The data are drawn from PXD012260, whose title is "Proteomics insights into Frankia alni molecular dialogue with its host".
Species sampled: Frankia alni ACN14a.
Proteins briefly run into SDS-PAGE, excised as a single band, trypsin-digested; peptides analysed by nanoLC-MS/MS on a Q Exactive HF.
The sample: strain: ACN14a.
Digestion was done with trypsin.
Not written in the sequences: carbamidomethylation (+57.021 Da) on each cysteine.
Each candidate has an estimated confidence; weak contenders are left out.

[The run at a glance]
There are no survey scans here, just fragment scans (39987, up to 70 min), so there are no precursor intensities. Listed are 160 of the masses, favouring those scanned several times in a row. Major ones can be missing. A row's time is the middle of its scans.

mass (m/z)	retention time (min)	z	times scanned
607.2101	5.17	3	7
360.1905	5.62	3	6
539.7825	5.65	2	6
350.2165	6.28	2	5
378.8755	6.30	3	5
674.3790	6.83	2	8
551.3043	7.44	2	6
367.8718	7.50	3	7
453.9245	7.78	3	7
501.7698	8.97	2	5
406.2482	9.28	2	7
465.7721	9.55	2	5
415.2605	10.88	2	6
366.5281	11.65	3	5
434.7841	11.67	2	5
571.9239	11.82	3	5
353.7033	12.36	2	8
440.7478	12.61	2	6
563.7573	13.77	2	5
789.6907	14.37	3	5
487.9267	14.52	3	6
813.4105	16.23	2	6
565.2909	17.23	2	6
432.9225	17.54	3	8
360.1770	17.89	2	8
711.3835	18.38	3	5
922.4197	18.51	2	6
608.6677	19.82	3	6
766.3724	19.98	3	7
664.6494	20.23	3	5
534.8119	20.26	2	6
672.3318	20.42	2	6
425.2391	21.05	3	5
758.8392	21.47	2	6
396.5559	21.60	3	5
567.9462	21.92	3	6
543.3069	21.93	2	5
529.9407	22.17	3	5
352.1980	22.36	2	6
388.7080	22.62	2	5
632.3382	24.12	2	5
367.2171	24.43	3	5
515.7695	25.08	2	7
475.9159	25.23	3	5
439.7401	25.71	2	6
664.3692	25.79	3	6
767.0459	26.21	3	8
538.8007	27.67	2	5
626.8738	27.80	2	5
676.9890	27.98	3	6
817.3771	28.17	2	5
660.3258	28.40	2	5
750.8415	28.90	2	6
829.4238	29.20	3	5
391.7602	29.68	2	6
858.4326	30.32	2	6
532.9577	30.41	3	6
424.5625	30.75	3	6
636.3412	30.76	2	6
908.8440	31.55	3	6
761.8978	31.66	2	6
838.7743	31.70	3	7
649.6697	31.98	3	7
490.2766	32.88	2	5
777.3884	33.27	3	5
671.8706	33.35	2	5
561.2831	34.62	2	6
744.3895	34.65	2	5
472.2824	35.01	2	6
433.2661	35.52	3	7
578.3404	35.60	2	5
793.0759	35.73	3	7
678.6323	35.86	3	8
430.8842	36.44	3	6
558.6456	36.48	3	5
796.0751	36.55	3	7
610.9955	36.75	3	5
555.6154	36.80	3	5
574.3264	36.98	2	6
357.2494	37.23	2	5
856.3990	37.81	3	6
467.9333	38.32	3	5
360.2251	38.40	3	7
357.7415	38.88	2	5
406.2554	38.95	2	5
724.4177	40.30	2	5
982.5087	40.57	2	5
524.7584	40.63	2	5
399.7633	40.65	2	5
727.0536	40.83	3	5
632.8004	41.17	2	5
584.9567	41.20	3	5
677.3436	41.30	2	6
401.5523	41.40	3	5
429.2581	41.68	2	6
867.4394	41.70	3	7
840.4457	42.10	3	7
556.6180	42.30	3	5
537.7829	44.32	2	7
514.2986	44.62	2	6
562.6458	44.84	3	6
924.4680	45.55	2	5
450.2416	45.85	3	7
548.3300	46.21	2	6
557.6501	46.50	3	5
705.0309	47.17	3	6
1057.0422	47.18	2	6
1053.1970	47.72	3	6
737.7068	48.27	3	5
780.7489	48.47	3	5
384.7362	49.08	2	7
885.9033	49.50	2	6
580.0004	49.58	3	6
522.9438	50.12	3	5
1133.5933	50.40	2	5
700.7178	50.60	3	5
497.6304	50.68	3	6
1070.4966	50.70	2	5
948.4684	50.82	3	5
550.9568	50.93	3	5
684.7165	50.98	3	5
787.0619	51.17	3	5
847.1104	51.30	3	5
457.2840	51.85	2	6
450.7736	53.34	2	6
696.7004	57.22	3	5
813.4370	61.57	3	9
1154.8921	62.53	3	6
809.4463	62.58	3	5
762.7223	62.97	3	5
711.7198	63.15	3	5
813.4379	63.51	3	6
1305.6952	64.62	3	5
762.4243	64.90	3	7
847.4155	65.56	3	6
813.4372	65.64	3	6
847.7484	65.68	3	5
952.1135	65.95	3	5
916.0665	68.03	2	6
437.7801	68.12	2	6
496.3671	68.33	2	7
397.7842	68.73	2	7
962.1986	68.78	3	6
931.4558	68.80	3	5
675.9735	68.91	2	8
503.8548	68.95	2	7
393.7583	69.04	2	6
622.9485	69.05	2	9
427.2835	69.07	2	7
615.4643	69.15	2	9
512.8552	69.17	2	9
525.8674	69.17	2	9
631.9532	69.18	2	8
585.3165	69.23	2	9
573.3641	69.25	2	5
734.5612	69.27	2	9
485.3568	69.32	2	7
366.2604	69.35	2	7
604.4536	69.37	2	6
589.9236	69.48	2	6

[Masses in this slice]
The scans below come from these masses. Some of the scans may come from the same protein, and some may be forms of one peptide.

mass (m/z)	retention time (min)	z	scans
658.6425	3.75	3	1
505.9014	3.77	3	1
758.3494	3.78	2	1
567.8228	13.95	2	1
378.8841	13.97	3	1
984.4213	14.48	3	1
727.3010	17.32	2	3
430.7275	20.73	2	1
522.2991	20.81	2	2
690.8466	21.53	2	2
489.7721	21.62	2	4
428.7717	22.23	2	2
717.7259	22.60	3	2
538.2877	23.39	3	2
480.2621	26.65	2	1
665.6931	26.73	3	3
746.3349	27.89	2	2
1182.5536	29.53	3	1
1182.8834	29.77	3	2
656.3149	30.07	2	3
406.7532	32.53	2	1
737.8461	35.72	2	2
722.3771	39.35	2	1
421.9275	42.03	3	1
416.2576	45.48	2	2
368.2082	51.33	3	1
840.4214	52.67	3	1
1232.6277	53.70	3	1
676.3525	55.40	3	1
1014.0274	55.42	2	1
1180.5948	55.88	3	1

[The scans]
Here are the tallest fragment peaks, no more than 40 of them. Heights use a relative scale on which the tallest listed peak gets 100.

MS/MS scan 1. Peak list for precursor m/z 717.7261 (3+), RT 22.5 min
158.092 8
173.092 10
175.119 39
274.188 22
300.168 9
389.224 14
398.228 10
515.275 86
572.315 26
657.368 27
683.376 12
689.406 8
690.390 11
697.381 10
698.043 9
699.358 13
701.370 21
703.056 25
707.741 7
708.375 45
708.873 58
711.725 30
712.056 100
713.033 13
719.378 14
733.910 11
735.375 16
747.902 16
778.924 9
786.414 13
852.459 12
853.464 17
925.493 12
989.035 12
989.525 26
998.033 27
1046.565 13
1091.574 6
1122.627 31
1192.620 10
Sequence: RTSHITVVVESREPVSAAGR 90%
From: Large ribosomal subunit protein uL22 (rplV, Q0RRR6)
Assigned peaks:
- 158.092: y1-NH3
- 175.119: y1
- 389.224: b7-H2O²⁺
- 398.228: b7²⁺
- 515.275: y10²⁺
- 657.368: y7
- 683.376: b12²⁺
- 711.725: precursor-H2O³⁺
- 712.056: precursor-NH3³⁺
- 747.902: b13²⁺
- 778.924: y15²⁺
- 786.414: y8
- 925.493: y9-NH3
- 989.035: b19²⁺
- 989.525: y19-NH3²⁺
- 998.033: y19²⁺
- 1122.627: b10
- 1192.620: b11-NH3

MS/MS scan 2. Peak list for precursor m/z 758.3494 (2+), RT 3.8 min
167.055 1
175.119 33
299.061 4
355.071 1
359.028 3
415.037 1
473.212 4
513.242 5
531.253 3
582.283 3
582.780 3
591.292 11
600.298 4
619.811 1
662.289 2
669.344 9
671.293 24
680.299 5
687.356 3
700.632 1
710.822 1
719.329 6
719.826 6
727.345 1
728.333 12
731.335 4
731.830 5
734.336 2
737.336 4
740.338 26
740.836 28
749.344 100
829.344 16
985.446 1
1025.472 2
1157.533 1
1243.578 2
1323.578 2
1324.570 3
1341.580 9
Sequence: SGGDRPGSDRPGSDR 90%
From: Transcription termination factor Rho (rho, Q0RD98)
Assigned peaks:
- 175.119: y1
- 473.212: b5
- 513.242: y5-H2O
- 531.253: y5
- 591.292: y11-H2O²⁺
- 600.298: y11²⁺
- 662.289: b14-H2O²⁺
- 669.344: y6-H2O
- 671.293: b14²⁺
- 687.356: y6
- 749.344: precursor-H2O²⁺
- 829.344: b9
- 985.446: b10
- 1025.472: y10-H2O
- 1323.578: b14-H2O
- 1341.580: b14

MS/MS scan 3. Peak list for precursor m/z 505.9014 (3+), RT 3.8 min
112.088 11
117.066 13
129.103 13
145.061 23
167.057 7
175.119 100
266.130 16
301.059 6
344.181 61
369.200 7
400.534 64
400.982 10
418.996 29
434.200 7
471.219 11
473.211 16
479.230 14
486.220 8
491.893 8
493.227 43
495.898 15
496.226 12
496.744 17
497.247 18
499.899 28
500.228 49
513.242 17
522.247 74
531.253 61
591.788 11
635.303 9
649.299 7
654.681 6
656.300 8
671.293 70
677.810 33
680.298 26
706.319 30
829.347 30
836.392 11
Same neutral mass as scan 2, at another charge and at about the same time. Shared peaks include that scan's b5, b9, b14²⁺, y1 and y5.
Sequence: SGGDRPGSDRPGSDR 90%
From: Transcription termination factor Rho (rho, Q0RD98)
Assigned peaks:
- 112.088: immonium R-NH3
- 117.066: a2
- 145.061: b2
- 175.119: y1
- 266.130: y5²⁺
- 344.181: y6²⁺
- 434.200: y4
- 473.211: b5
- 493.227: b10²⁺
- 499.899: precursor-H2O³⁺
- 500.228: precursor-NH3³⁺
- 513.242: y5-H2O
- 522.247: y10²⁺
- 531.253: y5
- 591.788: y11-NH3²⁺
- 649.299: y12-NH3²⁺
- 671.293: b14²⁺
- 677.810: y13-NH3²⁺
- 706.319: y14-NH3²⁺
- 829.347: b9

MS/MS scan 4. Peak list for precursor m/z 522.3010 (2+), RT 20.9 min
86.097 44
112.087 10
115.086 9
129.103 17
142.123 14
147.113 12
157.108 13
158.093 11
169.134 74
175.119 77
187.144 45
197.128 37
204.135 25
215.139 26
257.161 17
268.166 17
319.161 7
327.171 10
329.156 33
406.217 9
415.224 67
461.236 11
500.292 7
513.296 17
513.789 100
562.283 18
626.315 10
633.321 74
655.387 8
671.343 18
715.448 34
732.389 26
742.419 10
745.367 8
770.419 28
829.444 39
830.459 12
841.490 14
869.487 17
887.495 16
Sequence: RGDAITGVVR 99%
From: Transcription termination factor Rho (rho, Q0RD98)
Assigned peaks:
- 86.097: immonium L/I
- 112.087: immonium R-NH3
- 157.108: y1-H2O
- 158.093: y1-NH3
- 175.119: y1
- 187.144: internal-IT-CO
- 197.128: internal-IT-H2O
- 215.139: internal-IT
- 257.161: y2-NH3
- 327.171: b7-H2O²⁺
- 329.156: b3
- 513.296: precursor-H2O²⁺
- 513.789: precursor-NH3²⁺
- 671.343: b7
- 715.448: y7
- 742.419: a8
- 770.419: b8
- 841.490: a9
- 869.487: b9
- 887.495: y9

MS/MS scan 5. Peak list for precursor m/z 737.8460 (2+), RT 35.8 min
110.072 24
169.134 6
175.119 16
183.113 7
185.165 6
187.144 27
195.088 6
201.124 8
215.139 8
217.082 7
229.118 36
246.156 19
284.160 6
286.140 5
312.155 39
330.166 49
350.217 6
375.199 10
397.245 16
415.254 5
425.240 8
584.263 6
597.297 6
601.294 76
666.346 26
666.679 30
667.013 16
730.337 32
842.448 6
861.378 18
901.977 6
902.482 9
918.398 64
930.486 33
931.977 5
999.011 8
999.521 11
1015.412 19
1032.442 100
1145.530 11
Sequence: LDTINGMEPEEAR 99%
From: Transcription termination factor Rho (rho, Q0RD98)
Assigned peaks:
- 175.119: y1
- 187.144: internal-TI-CO
- 201.124: a2
- 215.139: internal-TI
- 217.082: internal-DT
- 229.118: b2
- 246.156: y2
- 312.155: b3-H2O
- 330.166: b3
- 375.199: y3
- 425.240: b4-H2O
- 584.263: y5-NH3
- 601.294: y5
- 730.337: y6
- 861.378: y7
- 918.398: y8
- 1015.412: y9-NH3
- 1032.442: y9
- 1145.530: y10

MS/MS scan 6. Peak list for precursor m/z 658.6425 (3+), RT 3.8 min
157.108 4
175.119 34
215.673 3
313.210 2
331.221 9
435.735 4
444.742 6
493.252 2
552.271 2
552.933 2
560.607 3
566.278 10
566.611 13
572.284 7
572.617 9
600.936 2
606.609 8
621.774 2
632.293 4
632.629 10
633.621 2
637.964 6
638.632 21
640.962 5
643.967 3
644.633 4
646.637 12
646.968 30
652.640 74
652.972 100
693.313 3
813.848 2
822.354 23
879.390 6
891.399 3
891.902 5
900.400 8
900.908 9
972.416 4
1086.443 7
Sequence: SGDGGERPTNDRQGTDRR 60%; other 40%
From: Transcription termination factor Rho (rho, Q0RD98), if the peptide is right
Assigned peaks:
- 157.108: y1-H2O
- 175.119: y1
- 313.210: y2-H2O
- 331.221: y2
- 435.735: y7-H2O²⁺
- 444.742: y7²⁺
- 493.252: y8-H2O²⁺
- 572.284: y15³⁺
- 572.617: y15³⁺ isotope
- 621.774: b12²⁺
- 652.640: precursor-H2O³⁺
- 652.972: precursor-NH3³⁺
- 813.848: b16-NH3²⁺
- 822.354: b16²⁺
- 891.399: b17-H2O²⁺
- 891.902: b17-NH3²⁺
- 900.400: b17²⁺
- 900.908: b17²⁺ isotope
- 1086.443: b11

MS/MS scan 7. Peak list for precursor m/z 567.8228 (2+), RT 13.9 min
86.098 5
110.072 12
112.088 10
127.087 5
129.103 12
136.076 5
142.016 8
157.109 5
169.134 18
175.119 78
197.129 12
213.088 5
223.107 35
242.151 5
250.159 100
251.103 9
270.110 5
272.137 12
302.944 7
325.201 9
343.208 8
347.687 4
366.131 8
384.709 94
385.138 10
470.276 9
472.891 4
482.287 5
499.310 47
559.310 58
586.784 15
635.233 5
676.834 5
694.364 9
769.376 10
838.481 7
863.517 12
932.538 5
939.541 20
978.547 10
Sequence: RDKYNALVR 90%
From: Transcription termination factor Rho (rho, Q0RD98)
Assigned peaks:
- 86.098: immonium L/I
- 112.088: immonium R-NH3
- 136.076: immonium Y
- 157.109: y1-H2O
- 175.119: y1
- 272.137: b2
- 559.310: precursor-NH3²⁺
- 863.517: y7
- 978.547: y8

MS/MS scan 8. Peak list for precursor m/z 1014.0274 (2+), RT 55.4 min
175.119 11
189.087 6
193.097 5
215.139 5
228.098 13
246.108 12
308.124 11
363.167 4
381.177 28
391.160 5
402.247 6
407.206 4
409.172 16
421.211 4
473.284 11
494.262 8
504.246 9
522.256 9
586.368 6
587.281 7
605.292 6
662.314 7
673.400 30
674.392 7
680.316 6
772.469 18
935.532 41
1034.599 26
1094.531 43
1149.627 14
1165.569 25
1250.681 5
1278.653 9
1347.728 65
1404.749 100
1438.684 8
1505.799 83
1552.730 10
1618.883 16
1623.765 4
Sequence: TSGYLTGPTDVYVSLAQVR 99%
From: Transcription termination factor Rho (rho, Q0RD98)
Assigned peaks:
- 175.119: y1
- 189.087: b2
- 215.139: internal-LT
- 228.098: b3-H2O
- 246.108: b3
- 308.124: internal-SGY
- 381.177: a4
- 391.160: b4-H2O
- 402.247: y3
- 409.172: b4
- 421.211: internal-SGYL
- 473.284: y4
- 494.262: a5
- 504.246: b5-H2O
- 522.256: b5
- 586.368: y5
- 605.292: b6-H2O
- 662.314: b7-H2O
- 673.400: y6
- 772.469: y7
- 935.532: y8
- 1034.599: y9
- 1149.627: y10
- 1250.681: y11
- 1347.728: y12
- 1404.749: y13
- 1505.799: y14
- 1618.883: y15
Likely interfering peptide: FGVTANCIAPGFIASDMTR (2+), giving y3 407.206, y10 1094.531, y11 1165.569, y12 1278.653, y13 1438.684, y14 1552.730, y15 1623.765

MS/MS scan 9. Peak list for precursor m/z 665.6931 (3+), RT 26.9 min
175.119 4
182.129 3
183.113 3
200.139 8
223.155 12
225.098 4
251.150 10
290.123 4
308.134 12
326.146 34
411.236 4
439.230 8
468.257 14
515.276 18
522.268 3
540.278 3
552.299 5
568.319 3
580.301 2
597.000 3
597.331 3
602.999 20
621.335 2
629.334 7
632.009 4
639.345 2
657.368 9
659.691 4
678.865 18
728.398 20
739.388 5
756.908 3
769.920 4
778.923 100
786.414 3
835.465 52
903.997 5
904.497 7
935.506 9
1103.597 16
Compared with scan 1, the neutral mass is about 156.10 Da lighter. Shared peaks include scan 1's y1, y7, y8, y10²⁺ and y15²⁺.
Sequence: TSHITVVVESREPVSAAGR 99%
From: Large ribosomal subunit protein uL22 (rplV, Q0RRR6)
Assigned peaks:
- 175.119: y1
- 223.155: internal-HI-CO
- 225.098: internal-SH
- 251.150: internal-HI
- 308.134: b3-H2O
- 326.146: b3
- 411.236: a4
- 439.230: b4
- 515.276: y10²⁺
- 522.268: b5-H2O
- 540.278: b5
- 602.999: y17³⁺
- 621.335: b6-H2O
- 629.334: y12²⁺
- 632.009: y18³⁺
- 639.345: b6
- 657.368: y7
- 659.691: precursor-H2O³⁺
- 678.865: y13²⁺
- 728.398: y14²⁺
- 769.920: y15-H2O²⁺
- 778.923: y15²⁺
- 786.414: y8
- 835.465: y16²⁺
- 903.997: y17²⁺
- 904.497: y17²⁺ isotope

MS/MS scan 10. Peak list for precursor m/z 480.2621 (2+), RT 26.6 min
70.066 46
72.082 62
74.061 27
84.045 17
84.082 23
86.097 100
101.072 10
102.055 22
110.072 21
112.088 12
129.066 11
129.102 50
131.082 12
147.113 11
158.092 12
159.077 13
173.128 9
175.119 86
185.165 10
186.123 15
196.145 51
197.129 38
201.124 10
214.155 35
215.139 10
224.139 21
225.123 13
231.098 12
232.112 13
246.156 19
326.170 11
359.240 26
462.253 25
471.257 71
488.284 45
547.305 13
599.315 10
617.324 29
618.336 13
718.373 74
Sequence: QLTEELAR 99%
From: Heat shock protein hspR (FRAAL6642, Q0RBC1)
Assigned peaks:
- 74.061: immonium T
- 84.045: immonium E-H2O
- 86.097: immonium L/I
- 101.072: a1
- 102.055: immonium E
- 112.088: immonium R-NH3
- 158.092: y1-NH3
- 175.119: y1
- 197.129: internal-LT-H2O
- 214.155: a2
- 215.139: internal-LT
- 224.139: b2-H2O
- 225.123: b2-NH3
- 231.098: internal-TE
- 246.156: y2
- 326.170: b3-NH3
- 359.240: y3
- 471.257: precursor-H2O²⁺
- 488.284: y4
- 599.315: y5-H2O
- 617.324: y5
- 718.373: y6

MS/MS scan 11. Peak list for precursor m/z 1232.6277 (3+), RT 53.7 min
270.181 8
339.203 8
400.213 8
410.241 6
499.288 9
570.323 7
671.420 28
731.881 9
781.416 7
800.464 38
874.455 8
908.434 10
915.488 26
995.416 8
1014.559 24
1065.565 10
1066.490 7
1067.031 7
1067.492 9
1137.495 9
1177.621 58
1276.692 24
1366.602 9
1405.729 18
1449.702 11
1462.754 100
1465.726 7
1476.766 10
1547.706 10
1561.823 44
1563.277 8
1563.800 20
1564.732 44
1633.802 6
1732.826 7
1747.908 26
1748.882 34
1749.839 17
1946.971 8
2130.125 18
Sequence: VVASAAANAENNHSLDPATLWVGEVYVDEGPTLKR isolated at M+2 99%
From: Large ribosomal subunit protein uL22 (rplV, Q0RRR6)
Assigned peaks:
- 270.181: b3
- 339.203: b4-H2O
- 410.241: b5-H2O
- 499.288: b6
- 570.323: b7
- 671.420: y6
- 731.881: y13²⁺
- 781.416: y14²⁺
- 800.464: y7
- 874.455: y15²⁺
- 908.434: b19-H2O²⁺
- 915.488: y8
- 1014.559: y9
- 1065.565: y19²⁺
- 1067.031: b21²⁺
- 1177.621: y10
- 1276.692: y11
- 1405.729: y12
- 1449.702: b15
- 1462.754: y13
- 1547.706: b16-NH3
- 1561.823: y14
- 1564.732: b16
- 1633.802: y30²⁺
- 1732.826: b18
- 1747.908: y15
- 1946.971: b20
- 2130.125: y19

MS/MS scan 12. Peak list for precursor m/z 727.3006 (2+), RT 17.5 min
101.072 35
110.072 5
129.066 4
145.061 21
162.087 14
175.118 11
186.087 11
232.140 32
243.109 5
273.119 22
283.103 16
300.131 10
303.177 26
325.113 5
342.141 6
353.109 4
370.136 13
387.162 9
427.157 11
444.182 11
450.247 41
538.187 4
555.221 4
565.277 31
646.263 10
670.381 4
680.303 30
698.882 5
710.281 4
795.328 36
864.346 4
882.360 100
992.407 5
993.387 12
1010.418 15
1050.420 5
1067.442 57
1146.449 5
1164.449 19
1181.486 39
Sequence: SGQNGQSDDDFAGR 99%
From: Transcription termination factor Rho (rho, Q0RD98)
Assigned peaks:
- 101.072: immonium Q
- 129.066: internal-AG
- 145.061: b2
- 175.118: y1
- 186.087: internal-GQ
- 232.140: y2
- 243.109: internal-QN
- 273.119: b3
- 300.131: internal-GQN
- 303.177: y3
- 370.136: b4-NH3
- 387.162: b4
- 427.157: b5-NH3
- 444.182: b5
- 450.247: y4
- 555.221: b6-NH3
- 565.277: y5
- 646.263: y12-H2O²⁺
- 680.303: y6
- 795.328: y7
- 864.346: y8-H2O
- 882.360: y8
- 992.407: y9-H2O
- 993.387: y9-NH3
- 1010.418: y9
- 1050.420: y10-NH3
- 1067.442: y10
- 1164.449: y11-NH3
- 1181.486: y11

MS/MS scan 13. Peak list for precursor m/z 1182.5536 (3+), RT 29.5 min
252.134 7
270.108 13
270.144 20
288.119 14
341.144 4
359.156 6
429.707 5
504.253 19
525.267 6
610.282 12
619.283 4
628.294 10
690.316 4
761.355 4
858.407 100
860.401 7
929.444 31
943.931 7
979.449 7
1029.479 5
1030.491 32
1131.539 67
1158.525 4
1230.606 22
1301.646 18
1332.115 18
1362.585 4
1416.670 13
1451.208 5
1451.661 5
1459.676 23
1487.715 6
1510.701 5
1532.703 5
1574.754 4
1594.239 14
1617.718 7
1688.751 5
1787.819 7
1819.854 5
Sequence: ESAAPATPASPPHESGPAAGTSSADAVTTAPAADNGSAR 90%
From: Transcription termination factor Rho (rho, Q0RD98)
Assigned peaks:
- 252.134: internal-PAT-H2O
- 270.108: b3-H2O
- 270.144: internal-PAT
- 288.119: b3
- 341.144: b4-H2O
- 359.156: b4
- 429.707: y9²⁺
- 504.253: y5
- 525.267: internal-PATPAS
- 610.282: b7-H2O
- 619.283: y6
- 628.294: b7
- 690.316: y7
- 761.355: y8
- 858.407: y9
- 929.444: y10
- 1030.491: y11
- 1131.539: y12
- 1158.525: b26²⁺
- 1230.606: y13
- 1301.646: y14
- 1332.115: y29²⁺
- 1416.670: y15
- 1459.676: y32²⁺
- 1487.715: y16
- 1574.754: y17
- 1594.239: y35²⁺
- 1819.854: y20

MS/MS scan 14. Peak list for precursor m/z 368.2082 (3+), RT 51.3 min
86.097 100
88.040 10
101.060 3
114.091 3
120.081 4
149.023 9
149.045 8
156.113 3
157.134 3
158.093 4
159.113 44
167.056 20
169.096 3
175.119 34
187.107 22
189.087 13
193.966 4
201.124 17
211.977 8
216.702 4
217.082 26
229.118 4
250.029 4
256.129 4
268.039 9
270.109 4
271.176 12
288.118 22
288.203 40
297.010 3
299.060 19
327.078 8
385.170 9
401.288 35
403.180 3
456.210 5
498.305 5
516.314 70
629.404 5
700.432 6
Sequence: SVSEALDILR 99%
From: Large ribosomal subunit protein uL22 (rplV, Q0RRR6)
Assigned peaks:
- 86.097: immonium L/I
- 88.040: immonium D
- 158.093: y1-NH3
- 159.113: a2
- 169.096: b2-H2O
- 175.119: y1
- 187.107: b2
- 189.087: internal-SE-CO
- 201.124: internal-LD-CO
- 217.082: internal-SE
- 229.118: internal-LD
- 256.129: b3-H2O
- 270.109: internal-SEA-H2O
- 271.176: y2-NH3
- 288.118: internal-SEA
- 288.203: y2
- 385.170: b4-H2O
- 401.288: y3
- 403.180: b4
- 456.210: b5-H2O
- 498.305: y4-H2O
- 516.314: y4
- 629.404: y5
- 700.432: y6

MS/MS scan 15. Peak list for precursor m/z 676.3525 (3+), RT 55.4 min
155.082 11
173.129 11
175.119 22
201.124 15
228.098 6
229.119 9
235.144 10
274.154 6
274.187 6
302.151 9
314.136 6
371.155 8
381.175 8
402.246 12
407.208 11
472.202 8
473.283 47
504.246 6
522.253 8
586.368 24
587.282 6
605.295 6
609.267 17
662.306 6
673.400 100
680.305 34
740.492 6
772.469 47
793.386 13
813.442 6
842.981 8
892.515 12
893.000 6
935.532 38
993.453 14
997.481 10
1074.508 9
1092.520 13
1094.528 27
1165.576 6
The same neutral mass as scan 8, in a different charge state and at about the same time. Shared peaks include scan 8's b5, y1, y3, y4, y5, y6, y7 and y8.
Sequence: TSGYLTGPTDVYVSLAQVR 99%
From: Transcription termination factor Rho (rho, Q0RD98)
Assigned peaks:
- 155.082: internal-GP
- 173.129: internal-SL-CO
- 175.119: y1
- 201.124: internal-SL
- 228.098: b3-H2O
- 274.187: y2
- 314.136: internal-PTD
- 371.155: internal-GPTD
- 402.246: y3
- 473.283: y4
- 504.246: b5-H2O
- 522.253: b5
- 586.368: y5
- 605.295: b6-H2O
- 673.400: y6
- 772.469: y7
- 935.532: y8
- 993.453: b10
- 1074.508: b11-H2O
- 1092.520: b11
Likely interfering peptide: FGVTANCIAPGFIASDMTR (3+), giving y3 407.208, y5 609.267, y6 680.305, y7 793.386, y9 997.481, y10 1094.528

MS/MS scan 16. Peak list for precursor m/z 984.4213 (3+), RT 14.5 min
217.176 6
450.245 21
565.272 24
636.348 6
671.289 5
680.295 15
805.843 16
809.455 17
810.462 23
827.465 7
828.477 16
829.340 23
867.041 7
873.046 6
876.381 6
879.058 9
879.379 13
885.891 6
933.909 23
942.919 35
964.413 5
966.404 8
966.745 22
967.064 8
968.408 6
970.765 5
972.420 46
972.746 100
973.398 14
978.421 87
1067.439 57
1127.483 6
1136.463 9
Against scan 12, the neutral mass is about 1497.66 Da heavier. Recurring here: that scan's y4, y5, y6 and y10.
Sequence: SGGDRPGSDRPGSDRSGQN[+0.9840]GQSDDDFAGR 60%; other 40%
From: Transcription termination factor Rho (rho, Q0RD98), if the peptide is right
Assigned peaks:
- 450.245: y4
- 565.272: y5
- 671.289: b14²⁺
- 680.295: y6
- 805.843: y15²⁺
- 829.340: b9
- 876.381: b18-H2O²⁺
- 933.909: b19-H2O²⁺
- 942.919: b19²⁺
- 968.408: b10-NH3
- 978.421: precursor-H2O³⁺
- 1067.439: y10
- 1127.483: b23-H2O²⁺

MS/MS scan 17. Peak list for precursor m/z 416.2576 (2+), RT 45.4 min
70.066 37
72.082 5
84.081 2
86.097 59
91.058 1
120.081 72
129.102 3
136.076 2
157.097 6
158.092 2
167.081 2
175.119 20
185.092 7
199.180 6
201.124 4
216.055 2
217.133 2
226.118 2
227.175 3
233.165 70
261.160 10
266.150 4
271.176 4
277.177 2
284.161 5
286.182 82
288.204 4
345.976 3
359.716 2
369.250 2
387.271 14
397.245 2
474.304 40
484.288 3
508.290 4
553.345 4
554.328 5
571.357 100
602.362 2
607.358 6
Sequence: LFPSVLR 99%
From: Predicted hydrolase or acyltransferase (Alpha/beta hydrolase superfamily) (FRAAL3118, Q0RL43)
Assigned peaks:
- 70.066: immonium P
- 72.082: immonium V
- 86.097: immonium L/I
- 120.081: immonium F
- 157.097: internal-PS-CO
- 158.092: y1-NH3
- 167.081: internal-PS-H2O
- 175.119: y1
- 185.092: internal-PS
- 233.165: a2
- 261.160: b2
- 266.150: internal-PSV-H2O
- 271.176: y2-NH3
- 277.177: y5-H2O²⁺
- 284.161: internal-PSV
- 286.182: y5²⁺
- 288.204: y2
- 359.716: y6²⁺
- 387.271: y3
- 397.245: internal-PSVL
- 474.304: y4
- 553.345: y5-H2O
- 554.328: y5-NH3
- 571.357: y5

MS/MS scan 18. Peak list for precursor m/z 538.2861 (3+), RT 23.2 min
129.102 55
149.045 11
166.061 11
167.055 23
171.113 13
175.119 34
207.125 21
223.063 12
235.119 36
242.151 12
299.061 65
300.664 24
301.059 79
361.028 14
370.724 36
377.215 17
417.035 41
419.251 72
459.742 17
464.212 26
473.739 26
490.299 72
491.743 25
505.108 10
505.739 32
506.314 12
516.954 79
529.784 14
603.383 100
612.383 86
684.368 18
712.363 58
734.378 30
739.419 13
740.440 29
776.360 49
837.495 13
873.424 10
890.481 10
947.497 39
Sequence: LRM[+15.9949]ETEPHLLTTR 99%
From: Transcription termination factor Rho (rho, Q0RD98)
Assigned peaks:
- 175.119: y1
- 370.724: y6²⁺
- 377.215: y3
- 419.251: y7²⁺
- 490.299: y4
- 505.739: b8²⁺
- 516.954: precursor-CH4SO³⁺
- 603.383: y5
- 712.363: b6-CH4SO
- 740.440: y6
- 776.360: b6
- 837.495: y7

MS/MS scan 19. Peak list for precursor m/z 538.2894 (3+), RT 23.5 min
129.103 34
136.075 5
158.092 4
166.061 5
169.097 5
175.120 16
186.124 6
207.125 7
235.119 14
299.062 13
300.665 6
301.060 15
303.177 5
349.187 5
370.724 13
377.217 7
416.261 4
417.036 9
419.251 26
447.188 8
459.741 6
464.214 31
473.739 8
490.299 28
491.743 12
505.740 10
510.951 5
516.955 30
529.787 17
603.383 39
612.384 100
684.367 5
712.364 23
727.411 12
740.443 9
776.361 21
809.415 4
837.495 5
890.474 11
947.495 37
Same precursor as scan 18 and at about the same time. The peaks in common include that scan's y1, y3, y4, y5, y6, y6²⁺, y7 and y7²⁺.
Sequence: LRM[+15.9949]ETEPHLLTTR 99%
From: Transcription termination factor Rho (rho, Q0RD98)
Assigned peaks:
- 158.092: y1-NH3
- 175.120: y1
- 370.724: y6²⁺
- 377.217: y3
- 419.251: y7²⁺
- 490.299: y4
- 505.740: b8²⁺
- 516.955: precursor-CH4SO³⁺
- 603.383: y5
- 712.364: b6-CH4SO
- 740.443: y6
- 776.361: b6
- 809.415: b7-CH4SO
- 837.495: y7

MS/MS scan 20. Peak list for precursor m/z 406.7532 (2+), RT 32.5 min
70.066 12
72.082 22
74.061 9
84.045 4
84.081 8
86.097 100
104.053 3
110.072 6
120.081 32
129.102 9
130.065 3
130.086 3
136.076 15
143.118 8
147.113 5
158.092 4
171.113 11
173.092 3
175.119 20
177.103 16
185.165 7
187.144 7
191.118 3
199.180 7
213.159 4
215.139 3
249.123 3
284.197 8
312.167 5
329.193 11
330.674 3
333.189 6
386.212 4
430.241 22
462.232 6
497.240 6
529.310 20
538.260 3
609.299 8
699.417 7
Sequence: LGLVTPGR 99%
From: Heat shock protein hspR (FRAAL6642, Q0RBC1)
Assigned peaks:
- 70.066: immonium P
- 72.082: immonium V
- 74.061: immonium T
- 86.097: immonium L/I
- 143.118: a2
- 158.092: y1-NH3
- 171.113: b2
- 175.119: y1
- 185.165: internal-LV-CO
- 213.159: internal-LV
- 284.197: b3
- 312.167: y3-NH3
- 329.193: y3
- 430.241: y4
- 529.310: y5
- 699.417: y7

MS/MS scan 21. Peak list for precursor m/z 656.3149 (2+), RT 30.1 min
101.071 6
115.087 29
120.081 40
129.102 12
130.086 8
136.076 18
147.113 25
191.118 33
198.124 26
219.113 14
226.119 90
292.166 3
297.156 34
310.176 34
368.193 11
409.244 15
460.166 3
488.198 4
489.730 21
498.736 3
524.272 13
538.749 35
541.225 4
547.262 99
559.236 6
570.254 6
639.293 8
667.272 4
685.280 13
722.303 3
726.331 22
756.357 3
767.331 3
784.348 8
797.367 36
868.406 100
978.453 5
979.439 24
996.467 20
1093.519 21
Sequence: FAPQAASDDVYK 99%
From: Large ribosomal subunit protein uL22 (rplV, Q0RRR6)
Assigned peaks:
- 101.071: immonium Q
- 120.081: immonium F
- 129.102: y1-H2O
- 130.086: y1-NH3
- 136.076: immonium Y
- 147.113: y1
- 191.118: a2
- 198.124: internal-PQ-CO
- 219.113: b2
- 226.119: internal-PQ
- 292.166: y2-H2O
- 297.156: internal-APQ
- 310.176: y2
- 368.193: internal-APQA
- 409.244: y3
- 489.730: y9-H2O²⁺
- 498.736: y9²⁺
- 524.272: y4
- 538.749: y10-NH3²⁺
- 547.262: y10²⁺
- 570.254: internal-PQAASD
- 639.293: y5
- 726.331: y6
- 797.367: y7
- 868.406: y8
- 978.453: y9-H2O
- 979.439: y9-NH3
- 996.467: y9
- 1093.519: y10

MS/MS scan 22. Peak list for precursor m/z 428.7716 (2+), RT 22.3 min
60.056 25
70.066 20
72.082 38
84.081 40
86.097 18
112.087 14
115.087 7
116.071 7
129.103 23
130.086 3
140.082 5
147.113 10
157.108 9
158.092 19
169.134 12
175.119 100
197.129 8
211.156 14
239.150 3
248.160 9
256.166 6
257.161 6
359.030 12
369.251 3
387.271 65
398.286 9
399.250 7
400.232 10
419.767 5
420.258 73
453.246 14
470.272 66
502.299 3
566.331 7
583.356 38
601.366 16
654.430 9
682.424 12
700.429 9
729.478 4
Sequence: RVVDLVR 99%
From: Large ribosomal subunit protein uL22 (rplV, Q0RRR6)
Assigned peaks:
- 72.082: immonium V
- 86.097: immonium L/I
- 112.087: immonium R-NH3
- 157.108: y1-H2O
- 158.092: y1-NH3
- 175.119: y1
- 239.150: b2-NH3
- 257.161: y2-NH3
- 387.271: y3
- 419.767: precursor-H2O²⁺
- 420.258: precursor-NH3²⁺
- 453.246: b4-NH3
- 470.272: b4
- 502.299: y4
- 566.331: b5-NH3
- 583.356: b5
- 601.366: y5
- 654.430: a6
- 682.424: b6
- 700.429: y6

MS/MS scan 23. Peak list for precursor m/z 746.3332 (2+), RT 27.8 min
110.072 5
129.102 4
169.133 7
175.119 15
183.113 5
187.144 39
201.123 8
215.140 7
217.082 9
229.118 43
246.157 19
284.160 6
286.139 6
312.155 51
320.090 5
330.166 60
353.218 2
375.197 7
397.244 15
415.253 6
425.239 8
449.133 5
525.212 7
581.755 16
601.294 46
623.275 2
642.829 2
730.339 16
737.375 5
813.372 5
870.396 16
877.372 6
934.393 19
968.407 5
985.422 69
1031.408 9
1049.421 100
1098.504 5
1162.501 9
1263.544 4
Relative to scan 5, the neutral mass is about 16.97 Da heavier. Recurring here: scan 5's b2, b3, y1, y2, y3, y5 and y6. Shifted by that mass: that scan's y9 to 1049.421, y10 to 1162.501.
Sequence: LDTIN[+0.9840]GM[+15.9949]EPEEAR 99%
From: Transcription termination factor Rho (rho, Q0RD98)
Assigned peaks:
- 175.119: y1
- 187.144: internal-TI-CO
- 201.123: a2
- 215.140: internal-TI
- 217.082: internal-DT
- 229.118: b2
- 246.157: y2
- 286.139: internal-IN[+0.9840]G
- 312.155: b3-H2O
- 320.090: internal-N[+0.9840]GM[+15.9949]
- 330.166: b3
- 375.197: y3
- 425.239: b4-H2O
- 449.133: internal-N[+0.9840]GM[+15.9949]E
- 525.212: y9²⁺
- 581.755: y10²⁺
- 601.294: y5
- 623.275: y11-H2O²⁺
- 730.339: y6
- 813.372: y7-CH4SO
- 870.396: y8-CH4SO
- 877.372: y7
- 934.393: y8
- 985.422: y9-CH4SO
- 1031.408: y9-H2O
- 1049.421: y9
- 1098.504: y10-CH4SO
- 1162.501: y10
- 1263.544: y11

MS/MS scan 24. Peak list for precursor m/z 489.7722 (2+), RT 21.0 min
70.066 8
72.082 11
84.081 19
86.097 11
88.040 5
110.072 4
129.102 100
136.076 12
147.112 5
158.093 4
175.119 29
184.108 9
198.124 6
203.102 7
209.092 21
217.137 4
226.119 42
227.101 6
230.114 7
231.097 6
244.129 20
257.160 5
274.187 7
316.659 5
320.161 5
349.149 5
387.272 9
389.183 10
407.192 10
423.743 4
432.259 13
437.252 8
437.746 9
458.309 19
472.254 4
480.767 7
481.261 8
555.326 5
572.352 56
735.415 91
Sequence: DKYNALVR 99%
From: Transcription termination factor Rho (rho, Q0RD98)
Assigned peaks:
- 72.082: immonium V
- 84.081: immonium K-NH3
- 86.097: immonium L/I
- 88.040: a1
- 136.076: immonium Y
- 158.093: y1-NH3
- 175.119: y1
- 226.119: b2-H2O
- 227.101: b2-NH3
- 244.129: b2
- 257.160: y2-NH3
- 274.187: y2
- 349.149: internal-YNA
- 387.272: y3
- 389.183: b3-H2O
- 407.192: b3
- 423.743: y7-NH3²⁺
- 432.259: y7²⁺
- 458.309: y4
- 480.767: precursor-H2O²⁺
- 481.261: precursor-NH3²⁺
- 555.326: y5-NH3
- 572.352: y5
- 735.415: y6

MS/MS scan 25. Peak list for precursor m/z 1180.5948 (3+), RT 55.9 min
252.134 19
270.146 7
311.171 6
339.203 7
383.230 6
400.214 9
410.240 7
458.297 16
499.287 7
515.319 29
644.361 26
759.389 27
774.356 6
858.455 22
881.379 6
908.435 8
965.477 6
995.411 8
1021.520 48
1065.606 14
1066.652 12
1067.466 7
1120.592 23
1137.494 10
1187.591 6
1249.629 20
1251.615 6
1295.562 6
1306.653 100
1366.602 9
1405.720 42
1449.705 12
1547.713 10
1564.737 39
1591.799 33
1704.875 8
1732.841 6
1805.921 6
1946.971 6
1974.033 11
Sequence: VVASAAANAENNHSLDPATLWVGEVYVDEGPTLK isolated at M+2 90%
From: Large ribosomal subunit protein uL22 (rplV, Q0RRR6)
Assigned peaks:
- 252.134: internal-PAT-H2O
- 270.146: internal-PAT
- 339.203: b4-H2O
- 383.230: internal-PATL
- 410.240: b5-H2O
- 458.297: y4
- 499.287: b6
- 515.319: y5
- 644.361: y6
- 759.389: y7
- 774.356: b16-NH3²⁺
- 858.455: y8
- 908.435: b19-H2O²⁺
- 965.477: b20-NH3²⁺
- 1021.520: y9
- 1120.592: y10
- 1249.629: y11
- 1306.653: y12
- 1405.720: y13
- 1449.705: b15
- 1547.713: b16-NH3
- 1564.737: b16
- 1591.799: y14
- 1704.875: y15
- 1732.841: b18
- 1805.921: y16
- 1946.971: b20
- 1974.033: y18

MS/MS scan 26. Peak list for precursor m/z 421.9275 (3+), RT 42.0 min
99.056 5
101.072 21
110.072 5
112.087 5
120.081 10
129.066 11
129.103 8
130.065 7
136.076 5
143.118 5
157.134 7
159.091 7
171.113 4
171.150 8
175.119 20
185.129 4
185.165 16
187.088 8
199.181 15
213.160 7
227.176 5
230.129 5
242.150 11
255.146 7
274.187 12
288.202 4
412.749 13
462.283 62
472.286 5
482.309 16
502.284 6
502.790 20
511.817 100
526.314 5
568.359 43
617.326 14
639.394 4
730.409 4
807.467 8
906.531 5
Sequence: GAIVVWRPLPR 99%
From: Heat shock protein hspR (FRAAL6642, Q0RBC1)
Assigned peaks:
- 101.072: a2
- 112.087: immonium R-NH3
- 129.066: b2
- 157.134: internal-AI-CO
- 159.091: immonium W
- 175.119: y1
- 185.129: internal-AI
- 185.165: internal-IV-CO
- 213.160: internal-IV
- 242.150: b3
- 255.146: y2-NH3
- 412.749: y6²⁺
- 462.283: y7²⁺
- 482.309: y4
- 511.817: y8²⁺
- 568.359: y9²⁺
- 807.467: y6-NH3
- 906.531: y7-NH3

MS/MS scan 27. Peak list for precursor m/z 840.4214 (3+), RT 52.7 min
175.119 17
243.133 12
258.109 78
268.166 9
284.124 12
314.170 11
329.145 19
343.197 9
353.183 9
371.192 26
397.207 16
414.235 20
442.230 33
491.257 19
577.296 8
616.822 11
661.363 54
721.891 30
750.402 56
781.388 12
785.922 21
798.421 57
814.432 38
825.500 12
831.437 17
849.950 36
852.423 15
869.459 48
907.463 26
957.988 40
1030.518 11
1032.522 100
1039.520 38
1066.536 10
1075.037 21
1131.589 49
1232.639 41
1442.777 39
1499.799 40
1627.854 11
Sequence: GAELAYTDAGAGPLTVYAHGLTQSR 99%
From: Predicted hydrolase or acyltransferase (Alpha/beta hydrolase superfamily) (FRAAL3118, Q0RL43)
Assigned peaks:
- 175.119: y1
- 243.133: internal-EL
- 258.109: b3
- 268.166: internal-GPL
- 314.170: internal-AEL
- 343.197: a4
- 353.183: b4-H2O
- 371.192: b4
- 414.235: a5
- 442.230: b5
- 491.257: y4
- 616.822: y11²⁺
- 661.363: y6
- 721.891: y13²⁺
- 750.402: y14²⁺
- 781.388: y7-NH3
- 785.922: y15²⁺
- 798.421: y7
- 814.432: y16²⁺
- 849.950: y17²⁺
- 869.459: y8
- 907.463: y18²⁺
- 957.988: y19²⁺
- 1030.518: y20-H2O²⁺
- 1032.522: y9
- 1039.520: y20²⁺
- 1075.037: y21²⁺
- 1131.589: y10
- 1232.639: y11
- 1442.777: y13
- 1499.799: y14
- 1627.854: y16

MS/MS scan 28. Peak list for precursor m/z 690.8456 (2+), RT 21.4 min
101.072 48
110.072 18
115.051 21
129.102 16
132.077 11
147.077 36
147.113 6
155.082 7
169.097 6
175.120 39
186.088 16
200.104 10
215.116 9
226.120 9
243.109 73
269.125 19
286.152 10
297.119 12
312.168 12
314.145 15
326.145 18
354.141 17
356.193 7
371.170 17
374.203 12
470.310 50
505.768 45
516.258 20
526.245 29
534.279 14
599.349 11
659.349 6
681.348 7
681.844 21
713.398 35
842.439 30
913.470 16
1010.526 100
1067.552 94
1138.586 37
Sequence: GGQAGPAENEPVVR 99%
From: Transcription termination factor Rho (rho, Q0RD98)
Assigned peaks:
- 101.072: immonium Q
- 115.051: b2
- 155.082: internal-GP
- 169.097: internal-PA
- 175.120: y1
- 186.088: internal-GQ
- 200.104: internal-QA
- 215.116: a3
- 226.120: internal-AGP
- 243.109: b3
- 286.152: a4
- 297.119: b4-NH3
- 314.145: b4
- 354.141: b5-NH3
- 371.170: b5
- 470.310: y4
- 505.768: y9²⁺
- 534.279: y10²⁺
- 599.349: y5
- 681.844: precursor-H2O²⁺
- 713.398: y6
- 842.439: y7
- 913.470: y8
- 1010.526: y9
- 1067.552: y10
- 1138.586: y11

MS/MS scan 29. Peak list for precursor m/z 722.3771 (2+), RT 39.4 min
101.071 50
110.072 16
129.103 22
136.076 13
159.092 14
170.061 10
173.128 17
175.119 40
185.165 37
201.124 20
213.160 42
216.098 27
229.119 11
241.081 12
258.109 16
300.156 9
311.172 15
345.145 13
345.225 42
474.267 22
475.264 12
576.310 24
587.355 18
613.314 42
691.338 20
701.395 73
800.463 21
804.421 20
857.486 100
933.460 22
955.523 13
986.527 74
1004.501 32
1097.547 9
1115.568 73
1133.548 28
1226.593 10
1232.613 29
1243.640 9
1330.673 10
Sequence: LSQEEGVNLEGIR 99%
From: Heat shock protein hspR (FRAAL6642, Q0RBC1)
Assigned peaks:
- 101.071: immonium Q
- 173.128: a2
- 175.119: y1
- 201.124: b2
- 216.098: internal-SQ
- 258.109: internal-QE
- 300.156: internal-LEG
- 311.172: b3-H2O
- 345.225: y3
- 474.267: y4
- 587.355: y5
- 613.314: y11-H2O²⁺
- 701.395: y6
- 800.463: y7
- 857.486: y8
- 986.527: y9
- 1115.568: y10
- 1226.593: y11-NH3
- 1243.640: y11
- 1330.673: y12

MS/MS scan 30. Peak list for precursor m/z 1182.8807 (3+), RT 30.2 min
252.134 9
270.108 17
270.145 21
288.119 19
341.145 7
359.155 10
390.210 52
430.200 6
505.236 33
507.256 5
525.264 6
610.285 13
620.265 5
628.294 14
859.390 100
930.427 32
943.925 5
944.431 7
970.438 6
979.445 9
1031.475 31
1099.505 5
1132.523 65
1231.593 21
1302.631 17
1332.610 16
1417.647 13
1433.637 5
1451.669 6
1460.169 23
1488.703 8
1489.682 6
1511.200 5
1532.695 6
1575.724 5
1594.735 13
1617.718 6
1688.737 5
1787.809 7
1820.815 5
Relative to scan 13, this peptide measures about 0.98 Da heavier. Shared peaks include that scan's b3, b4 and b7. Shifted by that mass, divided by the ion's charge: that scan's y5 to 505.236, y6 to 620.265, y9 to 859.390, y9²⁺ to 430.200, y10 to 930.427.
Sequence: ESAAPATPASPPHESGPAAGTSSADAVTTAPAADN[+0.9840]GSAR 90%
From: Transcription termination factor Rho (rho, Q0RD98)
Assigned peaks:
- 252.134: internal-PAT-H2O
- 270.108: b3-H2O
- 270.145: internal-PAT
- 288.119: b3
- 341.145: b4-H2O
- 359.155: b4
- 390.210: y4
- 430.200: y9²⁺
- 505.236: y5
- 525.264: internal-PATPAS
- 610.285: b7-H2O
- 620.265: y6
- 628.294: b7
- 859.390: y9
- 930.427: y10
- 1031.475: y11
- 1132.523: y12
- 1231.593: y13
- 1302.631: y14
- 1332.610: y29²⁺
- 1417.647: y15
- 1451.669: y32-NH3²⁺
- 1460.169: y32²⁺
- 1488.703: y16
- 1575.724: y17
- 1594.735: y35²⁺
- 1820.815: y20

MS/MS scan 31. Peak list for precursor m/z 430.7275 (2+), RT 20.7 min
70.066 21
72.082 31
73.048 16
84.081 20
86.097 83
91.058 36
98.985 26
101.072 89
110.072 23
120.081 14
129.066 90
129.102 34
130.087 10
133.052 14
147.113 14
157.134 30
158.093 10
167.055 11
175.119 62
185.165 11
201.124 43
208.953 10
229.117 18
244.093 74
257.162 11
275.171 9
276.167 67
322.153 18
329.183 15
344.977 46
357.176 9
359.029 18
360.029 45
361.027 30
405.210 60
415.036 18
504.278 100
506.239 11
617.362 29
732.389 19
Sequence: GADLVETR 99%
From: Predicted hydrolase or acyltransferase (Alpha/beta hydrolase superfamily) (FRAAL3118, Q0RL43)
Assigned peaks:
- 72.082: immonium V
- 86.097: immonium L/I
- 101.072: a2
- 129.066: b2
- 158.093: y1-NH3
- 175.119: y1
- 201.124: internal-DL-CO
- 229.117: internal-DL
- 244.093: b3
- 276.167: y2
- 329.183: a4
- 357.176: b4
- 405.210: y3
- 504.278: y4
- 617.362: y5
- 732.389: y6

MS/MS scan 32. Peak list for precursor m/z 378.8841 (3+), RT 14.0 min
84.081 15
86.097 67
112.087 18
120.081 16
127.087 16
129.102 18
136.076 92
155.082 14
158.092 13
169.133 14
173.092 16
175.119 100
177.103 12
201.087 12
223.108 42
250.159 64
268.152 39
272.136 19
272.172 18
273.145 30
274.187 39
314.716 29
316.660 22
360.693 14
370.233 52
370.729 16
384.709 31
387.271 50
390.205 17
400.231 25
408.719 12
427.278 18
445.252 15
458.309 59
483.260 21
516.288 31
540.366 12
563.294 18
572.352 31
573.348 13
Against scan 24, this peptide measures about 156.10 Da heavier. Recurring here: that scan's y1, y2, y3, y4 and y5. Shifted by that mass: that scan's b2 to 400.231 (b3 here), b3 to 563.294 (b4 here).
Sequence: RDKYNALVR 99%
From: Transcription termination factor Rho (rho, Q0RD98)
Assigned peaks:
- 84.081: immonium K-NH3
- 86.097: immonium L/I
- 112.087: immonium R-NH3
- 136.076: immonium Y
- 158.092: y1-NH3
- 175.119: y1
- 272.136: b2
- 273.145: b4-H2O²⁺
- 274.187: y2
- 387.271: y3
- 400.231: b3
- 458.309: y4
- 563.294: b4
- 572.352: y5

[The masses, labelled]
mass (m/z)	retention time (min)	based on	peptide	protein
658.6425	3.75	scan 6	SGDGGERPTNDRQGTDRR (uncertain)	rho, if the peptide is right
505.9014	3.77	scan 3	SGGDRPGSDRPGSDR	rho
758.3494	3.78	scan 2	SGGDRPGSDRPGSDR	rho
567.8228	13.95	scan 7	RDKYNALVR	rho
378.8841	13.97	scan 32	RDKYNALVR	rho
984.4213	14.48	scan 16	SGGDRPGSDRPGSDRSGQN[+0.9840]GQSDDDFAGR (uncertain)	rho, if the peptide is right
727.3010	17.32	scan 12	SGQNGQSDDDFAGR	rho
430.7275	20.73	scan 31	GADLVETR	Predicted hydrolase or acyltransferase (Alpha/beta hydrolase superfamily) (Q0RL43)
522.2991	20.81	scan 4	RGDAITGVVR	rho
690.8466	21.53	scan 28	GGQAGPAENEPVVR	rho
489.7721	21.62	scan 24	DKYNALVR	rho
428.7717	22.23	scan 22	RVVDLVR	rplV
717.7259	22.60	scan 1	RTSHITVVVESREPVSAAGR	rplV
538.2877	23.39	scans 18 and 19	LRM[+15.9949]ETEPHLLTTR	rho
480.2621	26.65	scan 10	QLTEELAR	Heat shock protein hspR (Q0RBC1)
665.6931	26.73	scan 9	TSHITVVVESREPVSAAGR	rplV
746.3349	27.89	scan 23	LDTIN[+0.9840]GM[+15.9949]EPEEAR	rho
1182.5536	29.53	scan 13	ESAAPATPASPPHESGPAAGTSSADAVTTAPAADNGSAR	rho
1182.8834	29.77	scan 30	ESAAPATPASPPHESGPAAGTSSADAVTTAPAADN[+0.9840]GSAR	rho
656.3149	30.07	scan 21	FAPQAASDDVYK	rplV
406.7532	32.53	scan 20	LGLVTPGR	Heat shock protein hspR (Q0RBC1)
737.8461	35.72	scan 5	LDTINGMEPEEAR	rho
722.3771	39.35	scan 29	LSQEEGVNLEGIR	Heat shock protein hspR (Q0RBC1)
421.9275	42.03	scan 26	GAIVVWRPLPR	Heat shock protein hspR (Q0RBC1)
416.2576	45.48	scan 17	LFPSVLR	Predicted hydrolase or acyltransferase (Alpha/beta hydrolase superfamily) (Q0RL43)
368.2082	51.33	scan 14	SVSEALDILR	rplV
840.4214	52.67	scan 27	GAELAYTDAGAGPLTVYAHGLTQSR	Predicted hydrolase or acyltransferase (Alpha/beta hydrolase superfamily) (Q0RL43)
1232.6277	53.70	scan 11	VVASAAANAENNHSLDPATLWVGEVYVDEGPTLKR isolated at M+2	rplV
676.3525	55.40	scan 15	TSGYLTGPTDVYVSLAQVR	rho
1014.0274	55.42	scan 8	TSGYLTGPTDVYVSLAQVR	rho
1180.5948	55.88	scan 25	VVASAAANAENNHSLDPATLWVGEVYVDEGPTLK isolated at M+2	rplV

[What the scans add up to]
- Scans 1, 9, 11, 14, 21, 22 and 25: 7 peptides of Large ribosomal subunit protein uL22 (rplV, Q0RRR6). These scans cover residues 33-39, 42-98 and 113-132 of its 141 residues.
- Scans 2, 3, 4, 5, 7, 8, 12, 13, 15, 18, 19, 23, 24, 28, 30 and 32: 10 peptides of Transcription termination factor Rho (rho, Q0RD98). These scans cover residues 5-43, 355-383, 399-412, 435-453, 459-468, 477-498 and 515-527 of its 791 residues. Scans 6 and 16 may belong here too.
- Scans 10, 20, 26 and 29: 4 peptides of Heat shock protein hspR (FRAAL6642, Q0RBC1). These scans cover residues 52-59, 81-93, 111-118 and 144-154 of its 155 residues.
- Scans 17, 27 and 31: 3 peptides of Predicted hydrolase or acyltransferase (Alpha/beta hydrolase superfamily) (FRAAL3118, Q0RL43). These scans cover residues 24-48, 159-166 and 200-206 of its 287 residues.